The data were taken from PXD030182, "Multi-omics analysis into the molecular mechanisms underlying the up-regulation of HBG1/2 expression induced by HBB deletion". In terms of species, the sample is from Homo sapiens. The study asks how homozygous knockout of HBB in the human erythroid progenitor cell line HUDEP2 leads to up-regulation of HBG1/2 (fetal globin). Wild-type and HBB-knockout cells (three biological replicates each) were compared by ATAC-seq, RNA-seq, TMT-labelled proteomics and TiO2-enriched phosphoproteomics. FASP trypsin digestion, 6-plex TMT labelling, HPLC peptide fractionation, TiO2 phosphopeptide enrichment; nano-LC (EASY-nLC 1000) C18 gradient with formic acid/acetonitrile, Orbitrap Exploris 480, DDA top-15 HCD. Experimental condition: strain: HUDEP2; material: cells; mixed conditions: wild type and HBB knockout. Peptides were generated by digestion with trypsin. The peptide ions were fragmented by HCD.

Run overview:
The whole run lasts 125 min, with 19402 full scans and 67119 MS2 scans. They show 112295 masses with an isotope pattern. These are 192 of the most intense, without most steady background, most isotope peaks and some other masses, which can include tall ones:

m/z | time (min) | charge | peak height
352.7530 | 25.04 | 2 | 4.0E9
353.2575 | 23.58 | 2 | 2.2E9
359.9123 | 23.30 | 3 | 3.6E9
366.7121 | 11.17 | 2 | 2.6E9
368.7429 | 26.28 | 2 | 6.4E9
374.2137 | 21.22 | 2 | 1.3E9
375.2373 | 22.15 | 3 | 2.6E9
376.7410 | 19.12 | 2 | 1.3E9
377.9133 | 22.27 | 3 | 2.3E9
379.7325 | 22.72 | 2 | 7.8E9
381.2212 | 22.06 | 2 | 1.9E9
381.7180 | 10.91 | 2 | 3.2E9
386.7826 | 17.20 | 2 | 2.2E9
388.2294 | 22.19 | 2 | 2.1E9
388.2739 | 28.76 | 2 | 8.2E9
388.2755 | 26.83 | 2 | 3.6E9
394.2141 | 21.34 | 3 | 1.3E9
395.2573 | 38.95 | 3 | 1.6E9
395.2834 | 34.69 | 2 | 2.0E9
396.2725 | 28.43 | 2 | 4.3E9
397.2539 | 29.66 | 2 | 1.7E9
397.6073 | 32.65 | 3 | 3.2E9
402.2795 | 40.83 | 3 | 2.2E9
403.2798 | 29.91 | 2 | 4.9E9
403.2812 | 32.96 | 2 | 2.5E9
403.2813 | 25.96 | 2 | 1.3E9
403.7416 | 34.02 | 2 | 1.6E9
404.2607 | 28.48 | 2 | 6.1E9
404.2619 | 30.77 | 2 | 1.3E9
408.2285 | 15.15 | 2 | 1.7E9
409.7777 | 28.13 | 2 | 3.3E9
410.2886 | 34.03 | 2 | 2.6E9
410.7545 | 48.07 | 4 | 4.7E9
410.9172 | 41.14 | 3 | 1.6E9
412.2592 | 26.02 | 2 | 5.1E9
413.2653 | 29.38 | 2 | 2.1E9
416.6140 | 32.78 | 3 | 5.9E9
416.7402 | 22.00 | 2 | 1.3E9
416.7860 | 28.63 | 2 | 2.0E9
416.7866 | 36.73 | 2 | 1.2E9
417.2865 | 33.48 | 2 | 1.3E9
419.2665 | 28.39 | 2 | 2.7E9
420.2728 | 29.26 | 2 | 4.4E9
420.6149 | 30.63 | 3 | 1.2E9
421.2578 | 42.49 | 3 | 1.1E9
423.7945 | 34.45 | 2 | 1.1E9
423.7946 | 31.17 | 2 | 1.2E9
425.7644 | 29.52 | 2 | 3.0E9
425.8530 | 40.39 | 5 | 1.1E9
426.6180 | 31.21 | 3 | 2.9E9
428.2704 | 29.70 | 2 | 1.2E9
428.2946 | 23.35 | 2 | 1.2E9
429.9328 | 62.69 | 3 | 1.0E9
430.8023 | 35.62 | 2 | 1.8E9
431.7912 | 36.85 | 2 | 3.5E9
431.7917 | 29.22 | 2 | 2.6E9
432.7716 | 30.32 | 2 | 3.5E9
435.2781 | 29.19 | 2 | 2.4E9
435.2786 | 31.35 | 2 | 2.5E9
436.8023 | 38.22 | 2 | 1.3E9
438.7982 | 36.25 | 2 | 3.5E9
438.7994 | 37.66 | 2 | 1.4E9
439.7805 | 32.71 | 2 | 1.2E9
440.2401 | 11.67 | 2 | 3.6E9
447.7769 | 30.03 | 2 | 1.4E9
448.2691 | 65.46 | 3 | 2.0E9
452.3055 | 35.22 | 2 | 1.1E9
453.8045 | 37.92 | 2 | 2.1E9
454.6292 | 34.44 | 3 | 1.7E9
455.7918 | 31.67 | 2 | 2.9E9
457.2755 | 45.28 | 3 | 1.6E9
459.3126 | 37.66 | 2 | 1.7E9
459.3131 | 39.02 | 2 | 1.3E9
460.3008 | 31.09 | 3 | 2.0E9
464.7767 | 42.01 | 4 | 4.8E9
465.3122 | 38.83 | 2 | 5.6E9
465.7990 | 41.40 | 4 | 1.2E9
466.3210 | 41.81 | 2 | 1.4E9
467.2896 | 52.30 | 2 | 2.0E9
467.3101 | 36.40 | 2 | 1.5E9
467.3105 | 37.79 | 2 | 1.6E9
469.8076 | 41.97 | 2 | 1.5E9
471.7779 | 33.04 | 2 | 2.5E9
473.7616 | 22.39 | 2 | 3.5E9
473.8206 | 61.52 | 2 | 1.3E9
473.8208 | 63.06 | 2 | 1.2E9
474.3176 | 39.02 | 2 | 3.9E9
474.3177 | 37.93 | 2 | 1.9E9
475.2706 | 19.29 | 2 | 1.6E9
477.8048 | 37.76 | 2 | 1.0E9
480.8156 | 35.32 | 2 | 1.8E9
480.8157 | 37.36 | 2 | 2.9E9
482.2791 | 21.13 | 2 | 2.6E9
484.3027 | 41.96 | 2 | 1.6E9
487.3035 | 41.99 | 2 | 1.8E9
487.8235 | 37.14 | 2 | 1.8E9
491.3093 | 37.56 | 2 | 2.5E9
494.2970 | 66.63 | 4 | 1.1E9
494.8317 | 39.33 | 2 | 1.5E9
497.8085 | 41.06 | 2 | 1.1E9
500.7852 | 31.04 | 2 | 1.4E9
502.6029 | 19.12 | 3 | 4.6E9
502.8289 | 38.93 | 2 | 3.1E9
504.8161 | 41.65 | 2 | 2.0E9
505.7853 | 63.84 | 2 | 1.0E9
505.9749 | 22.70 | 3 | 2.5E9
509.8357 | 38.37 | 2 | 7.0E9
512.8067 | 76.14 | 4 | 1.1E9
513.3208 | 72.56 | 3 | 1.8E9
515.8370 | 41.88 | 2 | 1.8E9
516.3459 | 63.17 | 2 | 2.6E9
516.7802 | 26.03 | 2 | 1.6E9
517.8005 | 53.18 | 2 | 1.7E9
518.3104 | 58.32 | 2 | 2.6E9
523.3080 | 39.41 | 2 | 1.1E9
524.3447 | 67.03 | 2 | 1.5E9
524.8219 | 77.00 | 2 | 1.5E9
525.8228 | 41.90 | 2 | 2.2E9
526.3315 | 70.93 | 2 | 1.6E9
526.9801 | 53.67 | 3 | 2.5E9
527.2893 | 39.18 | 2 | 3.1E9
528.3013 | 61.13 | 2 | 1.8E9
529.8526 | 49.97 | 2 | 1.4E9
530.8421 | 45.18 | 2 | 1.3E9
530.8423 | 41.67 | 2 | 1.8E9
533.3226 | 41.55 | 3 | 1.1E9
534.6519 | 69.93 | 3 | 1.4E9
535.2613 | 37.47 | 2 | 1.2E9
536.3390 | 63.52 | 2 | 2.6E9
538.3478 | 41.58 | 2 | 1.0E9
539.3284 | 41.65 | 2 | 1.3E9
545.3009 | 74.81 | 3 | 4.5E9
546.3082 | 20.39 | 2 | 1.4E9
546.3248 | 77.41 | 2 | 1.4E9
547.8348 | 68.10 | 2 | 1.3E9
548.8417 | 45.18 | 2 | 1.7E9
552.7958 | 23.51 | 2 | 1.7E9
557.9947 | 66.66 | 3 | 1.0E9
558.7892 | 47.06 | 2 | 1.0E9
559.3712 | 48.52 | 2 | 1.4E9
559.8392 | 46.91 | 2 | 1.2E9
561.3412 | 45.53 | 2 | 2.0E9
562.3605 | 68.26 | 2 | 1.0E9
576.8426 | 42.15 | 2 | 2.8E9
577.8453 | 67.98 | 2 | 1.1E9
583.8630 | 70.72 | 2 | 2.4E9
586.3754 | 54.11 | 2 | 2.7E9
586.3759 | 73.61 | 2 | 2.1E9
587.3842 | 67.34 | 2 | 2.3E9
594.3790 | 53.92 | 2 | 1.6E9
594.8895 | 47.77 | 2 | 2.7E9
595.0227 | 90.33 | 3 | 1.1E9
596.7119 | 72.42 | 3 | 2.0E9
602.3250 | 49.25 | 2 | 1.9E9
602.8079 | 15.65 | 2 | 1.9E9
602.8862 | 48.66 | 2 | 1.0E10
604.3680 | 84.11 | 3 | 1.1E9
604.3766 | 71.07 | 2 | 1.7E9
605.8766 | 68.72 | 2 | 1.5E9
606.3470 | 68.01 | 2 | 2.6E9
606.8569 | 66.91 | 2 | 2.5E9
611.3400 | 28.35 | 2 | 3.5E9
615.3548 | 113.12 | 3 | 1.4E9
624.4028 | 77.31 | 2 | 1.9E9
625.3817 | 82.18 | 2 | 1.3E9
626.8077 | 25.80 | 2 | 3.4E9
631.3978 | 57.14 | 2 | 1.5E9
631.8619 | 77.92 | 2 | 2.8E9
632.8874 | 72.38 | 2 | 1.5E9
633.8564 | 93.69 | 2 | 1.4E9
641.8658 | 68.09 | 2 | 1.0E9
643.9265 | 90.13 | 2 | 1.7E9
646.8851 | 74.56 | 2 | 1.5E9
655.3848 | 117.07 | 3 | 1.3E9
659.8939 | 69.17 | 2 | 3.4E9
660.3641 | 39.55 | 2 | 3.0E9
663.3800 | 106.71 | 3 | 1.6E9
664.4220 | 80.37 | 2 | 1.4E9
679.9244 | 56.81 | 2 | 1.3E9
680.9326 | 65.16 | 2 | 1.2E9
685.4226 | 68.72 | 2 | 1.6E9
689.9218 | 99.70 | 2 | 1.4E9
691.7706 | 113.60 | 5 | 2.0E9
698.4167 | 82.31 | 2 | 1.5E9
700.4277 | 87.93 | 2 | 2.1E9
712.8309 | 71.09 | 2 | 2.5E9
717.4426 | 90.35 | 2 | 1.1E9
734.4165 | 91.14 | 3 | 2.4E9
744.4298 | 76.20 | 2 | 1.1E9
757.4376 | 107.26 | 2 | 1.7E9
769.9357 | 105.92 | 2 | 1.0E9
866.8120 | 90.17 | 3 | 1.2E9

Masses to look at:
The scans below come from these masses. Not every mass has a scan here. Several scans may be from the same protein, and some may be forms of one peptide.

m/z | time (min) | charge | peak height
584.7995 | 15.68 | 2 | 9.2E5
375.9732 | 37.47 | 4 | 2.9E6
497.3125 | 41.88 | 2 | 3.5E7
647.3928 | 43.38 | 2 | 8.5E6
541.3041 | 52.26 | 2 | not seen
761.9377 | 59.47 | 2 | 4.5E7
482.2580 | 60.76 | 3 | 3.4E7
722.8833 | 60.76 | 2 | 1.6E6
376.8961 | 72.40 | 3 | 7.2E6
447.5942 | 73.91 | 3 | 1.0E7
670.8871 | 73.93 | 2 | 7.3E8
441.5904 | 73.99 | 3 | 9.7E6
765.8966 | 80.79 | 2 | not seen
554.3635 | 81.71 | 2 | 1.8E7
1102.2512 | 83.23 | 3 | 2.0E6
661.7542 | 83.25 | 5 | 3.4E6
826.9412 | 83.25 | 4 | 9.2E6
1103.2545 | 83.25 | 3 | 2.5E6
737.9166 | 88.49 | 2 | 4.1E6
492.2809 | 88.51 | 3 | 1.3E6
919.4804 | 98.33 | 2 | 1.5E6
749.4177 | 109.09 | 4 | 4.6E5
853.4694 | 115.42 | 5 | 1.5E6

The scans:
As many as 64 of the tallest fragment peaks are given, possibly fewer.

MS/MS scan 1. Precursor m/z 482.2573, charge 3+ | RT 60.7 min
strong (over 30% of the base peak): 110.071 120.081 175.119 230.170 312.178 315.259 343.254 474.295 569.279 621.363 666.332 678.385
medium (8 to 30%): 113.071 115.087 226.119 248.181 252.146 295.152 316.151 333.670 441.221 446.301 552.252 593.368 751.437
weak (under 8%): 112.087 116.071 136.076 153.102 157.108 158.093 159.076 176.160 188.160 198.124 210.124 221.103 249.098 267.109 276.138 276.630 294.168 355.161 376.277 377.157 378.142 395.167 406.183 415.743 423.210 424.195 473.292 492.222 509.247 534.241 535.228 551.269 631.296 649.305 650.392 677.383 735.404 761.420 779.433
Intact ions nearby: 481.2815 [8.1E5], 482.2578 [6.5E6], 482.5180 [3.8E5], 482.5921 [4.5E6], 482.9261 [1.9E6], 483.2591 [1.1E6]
Peaks accounted for:
y(1)	175.12
y(2)	312.18
y(3)	441.22
y(4)	569.28
y(5)	666.33
y(5)++	333.67
b(1)	343.25
b(2)	474.30
b(3)	621.36
b(4)	678.39
b(5)	779.43
y(1)-H2O	157.11
y(1)-NH3	158.09
y(2)-H2O	294.17
y(2)-NH3	295.15
y(3)-H2O	423.21
y(3)-NH3	424.20
y(4)-H2O	551.27
y(4)-NH3	552.25
y(4)-H2O++	276.14
y(4)-NH3++	276.63
y(5)-NH3	649.31
b(5)-H2O	761.42
a(1)	315.26
a(2)	446.30
a(3)	593.37
a(4)	650.39
a(5)	751.44
int(GT)	159.08
int(PQ-CO)	198.12
int(PQ)	226.12
int(EH-H2O)	249.10
int(EH)	267.11
int(PQE)	355.16
int(QEH-H2O)	377.16
int(QEH)	395.17
int(PQEH)	492.22
imm H	110.07
imm R-NH3	112.09
imm F	120.08
whole tag	230.17
ID: [TMT6plex]-IMFGTPQEHR - 0.99
From: Nuclear receptor coactivator 5 (NCOA5, Q9HCD5)

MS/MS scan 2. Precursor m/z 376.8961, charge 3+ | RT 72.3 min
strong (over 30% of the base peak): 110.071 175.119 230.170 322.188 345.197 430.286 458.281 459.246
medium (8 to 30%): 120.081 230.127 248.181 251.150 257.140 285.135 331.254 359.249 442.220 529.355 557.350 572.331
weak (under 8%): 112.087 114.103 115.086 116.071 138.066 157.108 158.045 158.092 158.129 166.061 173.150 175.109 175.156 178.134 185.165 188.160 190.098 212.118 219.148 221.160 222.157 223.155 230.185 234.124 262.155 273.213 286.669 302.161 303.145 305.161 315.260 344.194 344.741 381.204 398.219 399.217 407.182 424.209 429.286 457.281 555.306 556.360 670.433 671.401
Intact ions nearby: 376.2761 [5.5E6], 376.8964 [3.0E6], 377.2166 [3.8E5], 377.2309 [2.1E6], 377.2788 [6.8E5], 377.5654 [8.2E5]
Peaks accounted for:
y(1)	175.12
y(2)	322.19
y(3)	459.25
y(3)++	230.13
y(4)	572.33
y(4)++	286.67
y(5)	671.40
b(1)	345.20
b(2)	458.28
b(3)	557.35
b(4)	670.43
y(1)-H2O	157.11
y(1)-NH3	158.09
y(2)-NH3	305.16
y(3)-NH3	442.22
y(4)-NH3	555.31
a(2)	430.29
a(3)	529.36
int(LH-CO)	223.16
int(LH)	251.15
int(HF-CO)	257.14
int(HF)	285.14
int(LHF)	398.22
imm H	110.07
imm R-NH3	112.09
imm F	120.08
whole tag	230.17
ID: [TMT6plex]-DLVLHFR - 0.99
From: Late secretory pathway protein AVL9 homolog (AVL9, Q8NBF6)

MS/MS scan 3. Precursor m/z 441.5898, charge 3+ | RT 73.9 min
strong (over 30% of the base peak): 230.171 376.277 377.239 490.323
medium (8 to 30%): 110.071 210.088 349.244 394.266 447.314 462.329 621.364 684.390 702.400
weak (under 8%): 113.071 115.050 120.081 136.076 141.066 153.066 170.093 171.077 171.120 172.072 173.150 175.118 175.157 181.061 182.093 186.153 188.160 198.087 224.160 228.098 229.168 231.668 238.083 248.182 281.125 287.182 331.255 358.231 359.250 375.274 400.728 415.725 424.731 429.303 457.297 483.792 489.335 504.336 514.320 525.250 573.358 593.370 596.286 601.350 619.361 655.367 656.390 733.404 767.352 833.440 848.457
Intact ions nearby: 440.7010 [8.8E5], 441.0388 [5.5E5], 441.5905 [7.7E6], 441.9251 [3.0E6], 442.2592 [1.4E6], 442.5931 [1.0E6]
Peaks accounted for:
y(1)	376.28
y(2)	447.31
y(2)++	224.16
y(3)	504.34
y(4)	573.36
y(4)++	287.18
y(5)	702.40
y(6)	833.44
b(1)	377.24
b(2)	490.32
b(3)	621.36
y(1)-NH3	359.25
y(2)-H2O	429.30
y(5)-H2O	684.39
a(1)	349.24
a(2)	462.33
a(3)	593.37
int(S[Dehydrated]GA)	198.09
imm F	120.08
whole tag	230.17
ID: [TMT6plex]-FIMES[Dehydrated]GAK[TMT6plex] - 0.85; alternatively [TMT6plex]-FIME[Dehydrated]SGAK[TMT6plex] - 0.05
From: Small ribosomal subunit protein uS3 (RPS3, P23396)

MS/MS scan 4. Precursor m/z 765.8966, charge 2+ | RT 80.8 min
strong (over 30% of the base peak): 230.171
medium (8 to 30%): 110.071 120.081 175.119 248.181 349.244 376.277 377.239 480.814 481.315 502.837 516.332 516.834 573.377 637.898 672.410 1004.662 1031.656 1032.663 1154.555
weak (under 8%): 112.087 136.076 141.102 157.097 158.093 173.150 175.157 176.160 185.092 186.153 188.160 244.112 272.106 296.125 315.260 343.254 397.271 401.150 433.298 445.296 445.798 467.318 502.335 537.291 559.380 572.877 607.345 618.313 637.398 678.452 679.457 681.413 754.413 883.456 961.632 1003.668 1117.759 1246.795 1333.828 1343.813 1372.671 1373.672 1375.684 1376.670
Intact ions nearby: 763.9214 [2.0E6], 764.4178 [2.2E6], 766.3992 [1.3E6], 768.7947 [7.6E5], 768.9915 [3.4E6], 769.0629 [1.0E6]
Peaks accounted for:
y(1)	376.28
y(2)	433.30
y(3)	607.35
y(4)	754.41
y(5)	883.46
y(7)	1154.56
b(1)	377.24
a(1)	349.24
imm F	120.08
whole tag	230.17
ID: [+229.1629]-FPC[+71.0371]EFC[+71.0371]GK[+229.1629] - 0.90
From: Zinc finger protein 692 (ZNF692, Q9BU19)

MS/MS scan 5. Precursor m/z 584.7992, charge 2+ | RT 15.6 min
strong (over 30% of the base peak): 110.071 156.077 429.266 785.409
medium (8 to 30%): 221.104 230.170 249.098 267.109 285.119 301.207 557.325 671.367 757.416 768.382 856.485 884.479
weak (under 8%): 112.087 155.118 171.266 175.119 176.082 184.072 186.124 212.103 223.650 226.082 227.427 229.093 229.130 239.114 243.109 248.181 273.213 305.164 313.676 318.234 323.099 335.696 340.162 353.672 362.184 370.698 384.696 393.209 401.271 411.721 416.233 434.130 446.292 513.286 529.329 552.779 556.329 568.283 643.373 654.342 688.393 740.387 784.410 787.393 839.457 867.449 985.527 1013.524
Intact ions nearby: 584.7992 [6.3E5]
Peaks accounted for:
y(1)	156.08
y(2)	285.12
b(1)	301.21
b(2)	429.27
b(3)	557.33
b(4)	671.37
b(5)	785.41
b(6)	884.48
b(7)	1013.52
y(2)-H2O	267.11
b(4)-NH3	654.34
b(5)-NH3	768.38
b(6)-NH3	867.45
a(1)	273.21
a(2)	401.27
a(3)	529.33
a(4)	643.37
a(5)	757.42
a(6)	856.49
a(7)	985.53
int(NN)	229.09
int(QN)	243.11
imm H	110.07
whole tag	230.17
ID: [TMT6plex]-AQQNNVEH - 0.99
From: Small ribosomal subunit protein eS7 (RPS7, P62081)

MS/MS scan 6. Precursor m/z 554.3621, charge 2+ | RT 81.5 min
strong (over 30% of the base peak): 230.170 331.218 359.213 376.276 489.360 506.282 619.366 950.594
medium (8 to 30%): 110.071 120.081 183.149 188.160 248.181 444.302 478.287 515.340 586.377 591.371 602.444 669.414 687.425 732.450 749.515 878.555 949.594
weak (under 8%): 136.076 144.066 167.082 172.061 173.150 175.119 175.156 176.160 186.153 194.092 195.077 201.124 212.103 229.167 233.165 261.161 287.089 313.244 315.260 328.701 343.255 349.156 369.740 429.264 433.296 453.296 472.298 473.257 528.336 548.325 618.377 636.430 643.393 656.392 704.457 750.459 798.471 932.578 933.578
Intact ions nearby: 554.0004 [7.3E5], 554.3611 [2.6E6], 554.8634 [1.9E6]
Peaks accounted for: no ion series assigned
ID: unassigned

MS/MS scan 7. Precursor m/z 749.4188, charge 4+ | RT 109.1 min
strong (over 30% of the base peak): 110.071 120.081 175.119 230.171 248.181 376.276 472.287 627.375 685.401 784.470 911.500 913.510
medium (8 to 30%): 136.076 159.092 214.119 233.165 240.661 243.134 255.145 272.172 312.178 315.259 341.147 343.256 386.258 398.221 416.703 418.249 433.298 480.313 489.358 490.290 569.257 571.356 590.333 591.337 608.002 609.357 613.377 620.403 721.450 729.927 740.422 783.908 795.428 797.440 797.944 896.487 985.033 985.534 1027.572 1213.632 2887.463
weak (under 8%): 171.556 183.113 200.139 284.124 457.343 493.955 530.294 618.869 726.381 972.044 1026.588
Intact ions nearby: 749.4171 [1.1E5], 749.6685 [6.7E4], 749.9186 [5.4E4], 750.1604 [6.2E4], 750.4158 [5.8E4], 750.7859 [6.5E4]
Peaks accounted for:
y(1)	175.12
y(2)	272.17
y(4)	472.29
y(5)	571.36
y(6)	685.40
y(7)	784.47
y(8)	913.51
y(9)	1026.59
b(1)	343.26
b(2)	480.31
b(2)++	240.66
b(3)	609.36
b(4)	795.43
b(4)++	398.22
b(5)	896.49
b(6)++	627.38
b(8)++	740.42
b(8)+++	493.96
b(9)++	797.44
b(11)++	911.50
b(11)+++	608.00
b(12)++	985.03
y(2)-NH3	255.15
a(1)	315.26
int(VN)	214.12
int(IE)	243.13
int(PEN)	341.15
int(PENLD)	569.26
imm H	110.07
imm F	120.08
imm W	159.09
whole tag	230.17
b(9)++ isotope	797.94
b(12)++ isotope	985.53
ID: [TMT6plex]-LHEWTK[TMT6plex]PENLDFIEVNVSLPR - 0.99
From: Leukocyte elastase inhibitor (SERPINB1, P30740)

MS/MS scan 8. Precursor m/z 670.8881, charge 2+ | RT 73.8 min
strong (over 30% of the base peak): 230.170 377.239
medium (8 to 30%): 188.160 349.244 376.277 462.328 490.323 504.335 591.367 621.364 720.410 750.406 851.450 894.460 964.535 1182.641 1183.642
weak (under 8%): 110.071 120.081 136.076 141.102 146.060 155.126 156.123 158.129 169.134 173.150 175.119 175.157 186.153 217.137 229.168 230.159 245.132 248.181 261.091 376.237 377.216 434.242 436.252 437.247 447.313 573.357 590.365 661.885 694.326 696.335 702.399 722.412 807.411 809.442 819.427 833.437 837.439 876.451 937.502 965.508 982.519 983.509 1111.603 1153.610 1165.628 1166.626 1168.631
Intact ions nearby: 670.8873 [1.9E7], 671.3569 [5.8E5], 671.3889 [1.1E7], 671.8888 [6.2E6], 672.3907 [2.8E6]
Against scan 3, the neutral mass is about 18.01 Da heavier. Shared peaks include scan 3's b(1), b(2), b(3), y(1), y(2) and y(3). Moved by the same mass: scan 3's y(4) to 591.37, y(5) to 720.41, y(6) to 851.45.
Peaks accounted for:
y(1)	376.28
y(2)	447.31
y(3)	504.34
y(4)	591.37
y(5)	720.41
y(6)	851.45
y(7)	964.54
b(1)	377.24
b(2)	490.32
b(3)	621.36
b(4)	750.41
b(5)	837.44
b(6)	894.46
y(4)-H2O	573.36
y(5)-H2O	702.40
y(6)-H2O	833.44
b(5)-H2O	819.43
b(6)-H2O	876.45
a(1)	349.24
a(2)	462.33
a(4)	722.41
a(5)	809.44
prec-H2O++	661.89
int(IM-CO)	217.14
int(IM)	245.13
int(ME)	261.09
imm F	120.08
whole tag	230.17
ID: [TMT6plex]-FIMESGAK[TMT6plex] - 0.99
From: Small ribosomal subunit protein uS3 (RPS3, P23396)

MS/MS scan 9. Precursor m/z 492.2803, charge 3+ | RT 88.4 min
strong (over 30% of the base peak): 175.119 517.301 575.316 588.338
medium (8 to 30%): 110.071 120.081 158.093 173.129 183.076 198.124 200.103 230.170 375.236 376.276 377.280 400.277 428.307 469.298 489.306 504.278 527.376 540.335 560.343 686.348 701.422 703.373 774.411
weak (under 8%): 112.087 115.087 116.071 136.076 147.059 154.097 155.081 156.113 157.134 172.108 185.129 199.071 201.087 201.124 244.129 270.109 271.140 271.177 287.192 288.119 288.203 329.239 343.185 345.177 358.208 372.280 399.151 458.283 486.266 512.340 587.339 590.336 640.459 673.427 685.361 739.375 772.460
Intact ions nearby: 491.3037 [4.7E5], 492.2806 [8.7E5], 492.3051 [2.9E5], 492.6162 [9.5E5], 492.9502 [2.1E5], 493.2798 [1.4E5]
Peaks accounted for:
y(1)	175.12
y(2)	288.20
y(3)	375.24
y(4)	504.28
y(5)	575.32
y(6)	703.37
y(7)	774.41
b(2)	517.30
b(3)	588.34
b(4)	701.42
b(5)	772.46
y(1)-NH3	158.09
y(2)-NH3	271.18
y(3)-NH3	358.21
y(4)-H2O	486.27
y(4)-NH3++	244.13
y(6)-H2O	685.36
y(6)-NH3	686.35
y(6)-H2O++	343.19
a(2)	489.31
a(3)	560.34
a(4)	673.43
int(AI-CO)	157.13
int(AQ-CO)	172.11
int(SL-CO)	173.13
int(AE-H2O)	183.08
int(AI)	185.13
int(AQ)	200.10
int(AE)	201.09
int(SL)	201.12
int(AES-H2O)	270.11
int(AQA)	271.14
int(AES)	288.12
imm R-NH3	112.09
whole tag	230.17
ID: [+229.1629]-LC[+71.0371]AIAQAESLR - 0.90
From: Small ribosomal subunit protein uS3 (RPS3, P23396)

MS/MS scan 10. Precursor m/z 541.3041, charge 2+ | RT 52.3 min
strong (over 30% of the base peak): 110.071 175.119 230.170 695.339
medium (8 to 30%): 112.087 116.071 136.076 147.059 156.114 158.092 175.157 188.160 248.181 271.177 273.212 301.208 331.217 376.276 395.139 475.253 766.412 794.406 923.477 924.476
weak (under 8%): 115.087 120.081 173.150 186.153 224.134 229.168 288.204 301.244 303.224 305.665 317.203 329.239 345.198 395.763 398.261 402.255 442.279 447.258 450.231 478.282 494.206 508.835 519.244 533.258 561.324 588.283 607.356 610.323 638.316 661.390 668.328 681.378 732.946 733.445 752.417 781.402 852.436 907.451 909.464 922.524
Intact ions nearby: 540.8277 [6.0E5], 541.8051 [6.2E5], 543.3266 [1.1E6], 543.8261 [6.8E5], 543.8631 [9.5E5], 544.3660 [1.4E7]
Peaks accounted for:
y(1)	175.12
y(2)	288.20
y(5)	607.36
y(6)	781.40
b(1)	301.21
b(2)	475.25
b(3)	638.32
b(4)	695.34
b(5)	794.41
y(1)-NH3	158.09
y(2)-NH3	271.18
a(1)	273.21
a(2)	447.26
a(3)	610.32
a(5)	766.41
int(C[+71.0371]YG)	395.14
int(C[+71.0371]YGV)	494.21
imm R-NH3	112.09
imm Y	136.08
whole tag	230.17
ID: [+229.1629]-AC[+71.0371]YGVLR - 0.90
From: Small ribosomal subunit protein uS3 (RPS3, P23396)

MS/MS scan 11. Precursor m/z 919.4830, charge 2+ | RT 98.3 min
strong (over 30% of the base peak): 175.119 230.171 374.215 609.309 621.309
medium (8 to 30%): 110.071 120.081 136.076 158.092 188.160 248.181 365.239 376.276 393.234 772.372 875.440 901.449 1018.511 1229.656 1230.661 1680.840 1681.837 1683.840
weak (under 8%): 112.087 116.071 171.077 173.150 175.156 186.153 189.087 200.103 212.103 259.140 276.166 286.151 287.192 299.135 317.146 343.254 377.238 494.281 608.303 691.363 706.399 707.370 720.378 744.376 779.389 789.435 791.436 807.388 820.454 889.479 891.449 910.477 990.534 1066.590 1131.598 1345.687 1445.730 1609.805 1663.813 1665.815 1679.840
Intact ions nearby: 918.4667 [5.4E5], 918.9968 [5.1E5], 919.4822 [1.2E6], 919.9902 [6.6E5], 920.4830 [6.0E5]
Peaks accounted for:
y(1)	175.12
y(2)	276.17
y(6)	608.30
y(7)	707.37
y(8)	820.45
y(10)	1066.59
y(11)	1229.66
y(13)	1445.73
b(1)	393.23
b(2)	494.28
b(3)	609.31
b(4)	772.37
b(6)	1018.51
b(7)	1131.60
b(8)	1230.66
y(1)-NH3	158.09
y(2)-NH3	259.14
a(1)	365.24
a(4)	744.38
prec-H2O++	910.48
int(TS-H2O)	171.08
int(TS)	189.09
imm R-NH3	112.09
imm F	120.08
imm Y	136.08
whole tag	230.17
ID: [TMT6plex]-YTDYFVIVSGTSTR - 0.99
From: Mitochondrial assembly of ribosomal large subunit protein 1 (MALSU1, Q96EH3)

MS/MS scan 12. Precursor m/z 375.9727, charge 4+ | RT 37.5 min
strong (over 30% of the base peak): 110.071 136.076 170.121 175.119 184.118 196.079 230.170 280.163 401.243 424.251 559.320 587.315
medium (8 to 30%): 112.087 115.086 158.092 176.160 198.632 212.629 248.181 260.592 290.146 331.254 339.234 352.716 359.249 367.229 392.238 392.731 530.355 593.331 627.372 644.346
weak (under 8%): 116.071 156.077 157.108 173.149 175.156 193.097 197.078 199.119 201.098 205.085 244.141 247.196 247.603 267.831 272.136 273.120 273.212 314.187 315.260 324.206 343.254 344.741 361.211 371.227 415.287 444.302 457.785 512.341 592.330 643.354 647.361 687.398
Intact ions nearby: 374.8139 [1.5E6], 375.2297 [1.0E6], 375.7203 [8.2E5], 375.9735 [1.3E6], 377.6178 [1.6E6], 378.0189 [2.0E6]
Peaks accounted for:
y(1)	175.12
y(2)	290.15
y(3)++	324.21
y(4)++	352.72
y(5)++	401.24
y(5)+++	267.83
y(6)++	457.79
b(1)	367.23
b(1)++	184.12
b(2)	424.25
b(2)++	212.63
b(3)	587.32
y(1)-H2O	157.11
y(1)-NH3	158.09
y(2)-H2O	272.14
y(2)-NH3	273.12
y(4)-NH3	687.40
y(5)-NH3++	392.73
a(1)	339.23
a(3)	559.32
int(GK[TMT6plex])	415.29
int(PGK[TMT6plex])	512.34
imm H	110.07
imm R-NH3	112.09
imm Y	136.08
whole tag	230.17
ID: [TMT6plex]-HGYIPGK[TMT6plex]N[Deamidated]R - 0.99
From: Coronin-1C (CORO1C, Q9ULV4)

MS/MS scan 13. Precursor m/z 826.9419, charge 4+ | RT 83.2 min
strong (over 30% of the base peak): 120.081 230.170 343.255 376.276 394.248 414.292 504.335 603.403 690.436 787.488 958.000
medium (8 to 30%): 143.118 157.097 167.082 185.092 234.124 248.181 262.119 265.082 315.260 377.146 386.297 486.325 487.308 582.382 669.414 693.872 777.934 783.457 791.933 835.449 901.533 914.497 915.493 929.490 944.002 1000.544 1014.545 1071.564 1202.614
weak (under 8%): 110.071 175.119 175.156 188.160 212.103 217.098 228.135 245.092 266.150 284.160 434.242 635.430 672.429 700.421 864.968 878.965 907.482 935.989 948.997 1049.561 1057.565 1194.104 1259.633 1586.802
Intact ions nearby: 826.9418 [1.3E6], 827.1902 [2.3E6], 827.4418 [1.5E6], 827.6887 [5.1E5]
Peaks accounted for:
y(1)	376.28
y(2)	504.34
y(3)	603.40
y(4)	690.44
y(5)	787.49
y(5)++	394.25
y(6)	901.53
b(1)	343.26
b(2)	414.29
b(4)	582.38
b(5)	669.41
b(6)	783.46
b(7)	914.50
b(11)++	693.87
b(13)++	791.93
b(14)++	835.45
b(15)++	878.97
b(16)++	929.49
b(17)++	958.00
b(18)++	1014.55
b(19)++	1071.56
b(21)++	1202.61
b(22)++	1259.63
y(2)-H2O	486.33
y(2)-NH3	487.31
y(4)-H2O	672.43
b(17)-H2O++	949.00
b(21)-NH3++	1194.10
a(1)	315.26
a(2)	386.30
int(PS-CO)	157.10
int(PS-H2O)	167.08
int(PS)	185.09
int(NP)	212.10
int(IN)	228.14
int(NF-CO)	234.12
int(NF)	262.12
int(PVS-H2O)	266.15
int(PVS)	284.16
int(NFD)	377.15
imm F	120.08
whole tag	230.17
b(7) isotope	915.49
ID: [TMT6plex]-LAPASNMTSQRPVSSTGINFDNPSVQK[TMT6plex] - 0.99
From: Nuclear receptor coactivator 5 (NCOA5, Q9HCD5)

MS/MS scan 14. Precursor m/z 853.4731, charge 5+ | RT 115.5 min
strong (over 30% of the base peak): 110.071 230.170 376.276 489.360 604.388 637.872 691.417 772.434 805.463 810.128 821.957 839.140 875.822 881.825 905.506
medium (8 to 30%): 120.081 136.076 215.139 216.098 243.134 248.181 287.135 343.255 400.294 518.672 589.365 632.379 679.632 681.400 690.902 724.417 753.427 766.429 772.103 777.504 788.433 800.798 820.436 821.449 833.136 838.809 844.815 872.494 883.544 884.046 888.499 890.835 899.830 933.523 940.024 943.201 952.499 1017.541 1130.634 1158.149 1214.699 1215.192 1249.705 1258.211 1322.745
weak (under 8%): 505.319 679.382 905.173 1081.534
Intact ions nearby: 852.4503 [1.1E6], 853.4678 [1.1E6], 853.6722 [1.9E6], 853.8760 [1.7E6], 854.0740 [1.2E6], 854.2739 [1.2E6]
Peaks accounted for:
y(1)	376.28
y(2)	489.36
y(3)	604.39
y(4)	691.42
y(5)	805.46
y(6)	952.50
y(7)	1081.53
b(1)	343.26
b(3)++	400.29
b(8)++	777.50
b(8)+++	518.67
b(10)++	883.54
b(10)+++	589.37
b(11)+++	632.38
b(12)+++	681.40
b(13)+++	724.42
b(14)+++	753.43
b(15)++	1158.15
b(15)+++	772.43
b(16)++	1214.70
b(16)+++	810.13
b(17)++	1258.21
b(17)+++	839.14
b(18)+++	881.83
b(19)+++	905.51
b(20)+++	943.20
y(5)-NH3	788.43
y(6)-CH4SO	888.50
y(7)-CH4SO	1017.54
y(8)-CH4SO	1130.63
int(LE-CO)	215.14
int(SQ)	216.10
int(LE)	243.13
int(SQA)	287.14
imm F	120.08
whole tag	230.17
b(10)++ isotope	884.05
b(16)++ isotope	1215.19
ID: [TMT6plex]-IVK[TMT6plex]PNGEK[TMT6plex]PDEFESGISQALLELEM[Oxidation]NSDLK[TMT6plex] - 0.99
From: Small ribosomal subunit protein eS7 (RPS7, P62081)

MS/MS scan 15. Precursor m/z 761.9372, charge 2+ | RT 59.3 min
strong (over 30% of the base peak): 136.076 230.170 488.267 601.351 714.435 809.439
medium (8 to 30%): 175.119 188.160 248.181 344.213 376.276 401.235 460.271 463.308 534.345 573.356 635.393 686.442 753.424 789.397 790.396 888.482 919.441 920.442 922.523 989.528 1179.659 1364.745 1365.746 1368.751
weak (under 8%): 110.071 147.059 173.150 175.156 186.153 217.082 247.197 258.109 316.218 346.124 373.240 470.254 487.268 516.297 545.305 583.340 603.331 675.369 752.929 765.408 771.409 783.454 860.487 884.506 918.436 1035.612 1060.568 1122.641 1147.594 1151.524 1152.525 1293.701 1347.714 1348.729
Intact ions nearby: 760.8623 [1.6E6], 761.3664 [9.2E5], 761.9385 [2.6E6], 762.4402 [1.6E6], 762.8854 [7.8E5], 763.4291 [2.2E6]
Peaks accounted for:
y(1)	376.28
y(2)	463.31
y(3)	534.35
y(4)	635.39
y(5)	809.44
y(6)	922.52
y(7)	1035.61
y(8)	1122.64
y(9)	1179.66
b(1)	344.21
b(2)	401.24
b(3)	488.27
b(4)	601.35
b(5)	714.44
b(6)	888.48
b(7)	989.53
b(8)	1060.57
b(9)	1147.59
b(3)-H2O	470.25
b(4)-H2O	583.34
a(1)	316.22
a(2)	373.24
a(3)	460.27
a(4)	573.36
a(5)	686.44
a(6)	860.49
prec-H2O++	752.93
prec-NH3++	753.42
whole tag	230.17
ID: [+229.1629]-NGSLIC[+71.0371]TASK[+229.1629] - 0.90
From: Coronin-1C (CORO1C, Q9ULV4)
Likely also present: [TMT6plex]-SQASADEYSYVA [z=2] - b(3) 516.30, b(4) 603.33, b(6) 789.40, b(7) 918.44

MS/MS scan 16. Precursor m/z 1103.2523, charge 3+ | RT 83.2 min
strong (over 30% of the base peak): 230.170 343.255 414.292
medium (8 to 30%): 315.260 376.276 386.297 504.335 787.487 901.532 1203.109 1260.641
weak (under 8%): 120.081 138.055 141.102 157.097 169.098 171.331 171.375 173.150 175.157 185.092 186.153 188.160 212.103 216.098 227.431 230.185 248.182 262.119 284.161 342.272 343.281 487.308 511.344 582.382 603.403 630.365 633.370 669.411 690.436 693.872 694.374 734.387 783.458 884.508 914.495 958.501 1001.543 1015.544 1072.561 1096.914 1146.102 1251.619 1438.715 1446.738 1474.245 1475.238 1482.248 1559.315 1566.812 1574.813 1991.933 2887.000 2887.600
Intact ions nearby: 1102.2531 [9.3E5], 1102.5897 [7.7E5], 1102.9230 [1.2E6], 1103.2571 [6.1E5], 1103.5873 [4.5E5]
Peaks accounted for:
y(1)	376.28
y(2)	504.34
y(3)	603.40
y(4)	690.44
y(5)	787.49
y(6)	901.53
y(19)++	1146.10
y(26)++	1482.25
b(1)	343.26
b(2)	414.29
b(3)	511.34
b(4)	582.38
b(5)	669.41
b(6)	783.46
b(7)	914.50
b(8)	1015.54
b(17)++	958.50
b(21)++	1203.11
y(2)-NH3	487.31
y(6)-NH3	884.51
y(9)-NH3	1260.64
b(13)-NH3	1566.81
b(22)-NH3++	1251.62
a(1)	315.26
a(2)	386.30
int(AP-CO)	141.10
int(PS-CO)	157.10
int(AP)	169.10
int(PS)	185.09
int(NP)	212.10
int(NF)	262.12
int(PVS)	284.16
imm F	120.08
whole tag	230.17
ID: [TMT6plex]-LAPASNMTSQ[Deamidated]RPVSSTGINFDNPSVQK[TMT6plex] as its M+2 isotope - 0.80; alternatively [TMT6plex]-LAPASNMTSQRPVSSTGIN[Deamidated]FDNPSVQK[TMT6plex] as its M+2 isotope - 0.10
From: Nuclear receptor coactivator 5 (NCOA5, Q9HCD5)

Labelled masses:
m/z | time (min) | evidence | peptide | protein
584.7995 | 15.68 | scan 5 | [TMT6plex]-AQQNNVEH | RPS7
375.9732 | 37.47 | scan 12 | [TMT6plex]-HGYIPGK[TMT6plex]N[Deamidated]R | CORO1C
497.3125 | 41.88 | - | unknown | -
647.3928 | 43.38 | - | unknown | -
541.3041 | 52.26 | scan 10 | [+229.1629]-AC[+71.0371]YGVLR | RPS3
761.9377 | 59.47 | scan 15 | [+229.1629]-NGSLIC[+71.0371]TASK[+229.1629] | CORO1C
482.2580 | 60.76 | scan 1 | [TMT6plex]-IMFGTPQEHR | NCOA5
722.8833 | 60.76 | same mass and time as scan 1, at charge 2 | [TMT6plex]-IMFGTPQEHR | NCOA5
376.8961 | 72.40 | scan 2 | [TMT6plex]-DLVLHFR | AVL9
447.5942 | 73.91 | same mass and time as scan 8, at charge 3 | [TMT6plex]-FIMESGAK[TMT6plex] | RPS3
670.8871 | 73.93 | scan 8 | [TMT6plex]-FIMESGAK[TMT6plex] | RPS3
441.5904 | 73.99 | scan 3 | [TMT6plex]-FIMES[Dehydrated]GAK[TMT6plex] (site uncertain) | RPS3
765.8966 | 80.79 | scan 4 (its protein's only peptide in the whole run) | [+229.1629]-FPC[+71.0371]EFC[+71.0371]GK[+229.1629] | ZNF692 (rests on one peptide)
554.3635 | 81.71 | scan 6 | unknown | -
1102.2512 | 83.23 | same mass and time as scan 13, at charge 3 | [TMT6plex]-LAPASNMTSQRPVSSTGINFDNPSVQK[TMT6plex] | NCOA5
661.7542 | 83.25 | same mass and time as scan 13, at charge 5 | [TMT6plex]-LAPASNMTSQRPVSSTGINFDNPSVQK[TMT6plex] | NCOA5
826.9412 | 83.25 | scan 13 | [TMT6plex]-LAPASNMTSQRPVSSTGINFDNPSVQK[TMT6plex] | NCOA5
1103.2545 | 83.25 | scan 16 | [TMT6plex]-LAPASNMTSQ[Deamidated]RPVSSTGINFDNPSVQK[TMT6plex] as its M+2 isotope (uncertain) | NCOA5
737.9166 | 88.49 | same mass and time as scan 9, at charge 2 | [+229.1629]-LC[+71.0371]AIAQAESLR | RPS3
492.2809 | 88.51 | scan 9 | [+229.1629]-LC[+71.0371]AIAQAESLR | RPS3
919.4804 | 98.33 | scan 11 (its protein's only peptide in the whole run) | [TMT6plex]-YTDYFVIVSGTSTR | MALSU1 (rests on one peptide)
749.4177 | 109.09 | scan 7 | [TMT6plex]-LHEWTK[TMT6plex]PENLDFIEVNVSLPR | SERPINB1
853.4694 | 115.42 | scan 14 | [TMT6plex]-IVK[TMT6plex]PNGEK[TMT6plex]PDEFESGISQALLELEM[Oxidation]NSDLK[TMT6plex] | RPS7

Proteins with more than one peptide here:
- Scans 1, 13 and 16: 2 peptides of Nuclear receptor coactivator 5 (NCOA5, Q9HCD5). These scans cover residues 270-279 and 516-542 of its 579 residues.
- Scans 3, 8, 9 and 10: 3 peptides of Small ribosomal subunit protein uS3 (RPS3, P23396). These scans cover residues 96-106 and 118-132 of its 243 residues.
- Scans 5 and 14: 2 peptides of Small ribosomal subunit protein eS7 (RPS7, P62081). These scans cover residues 8-37 and 161-168 of its 194 residues.
- Scans 12 and 15: 2 peptides of Coronin-1C (CORO1C, Q9ULV4). These scans cover residues 185-194 and 392-400 of its 474 residues.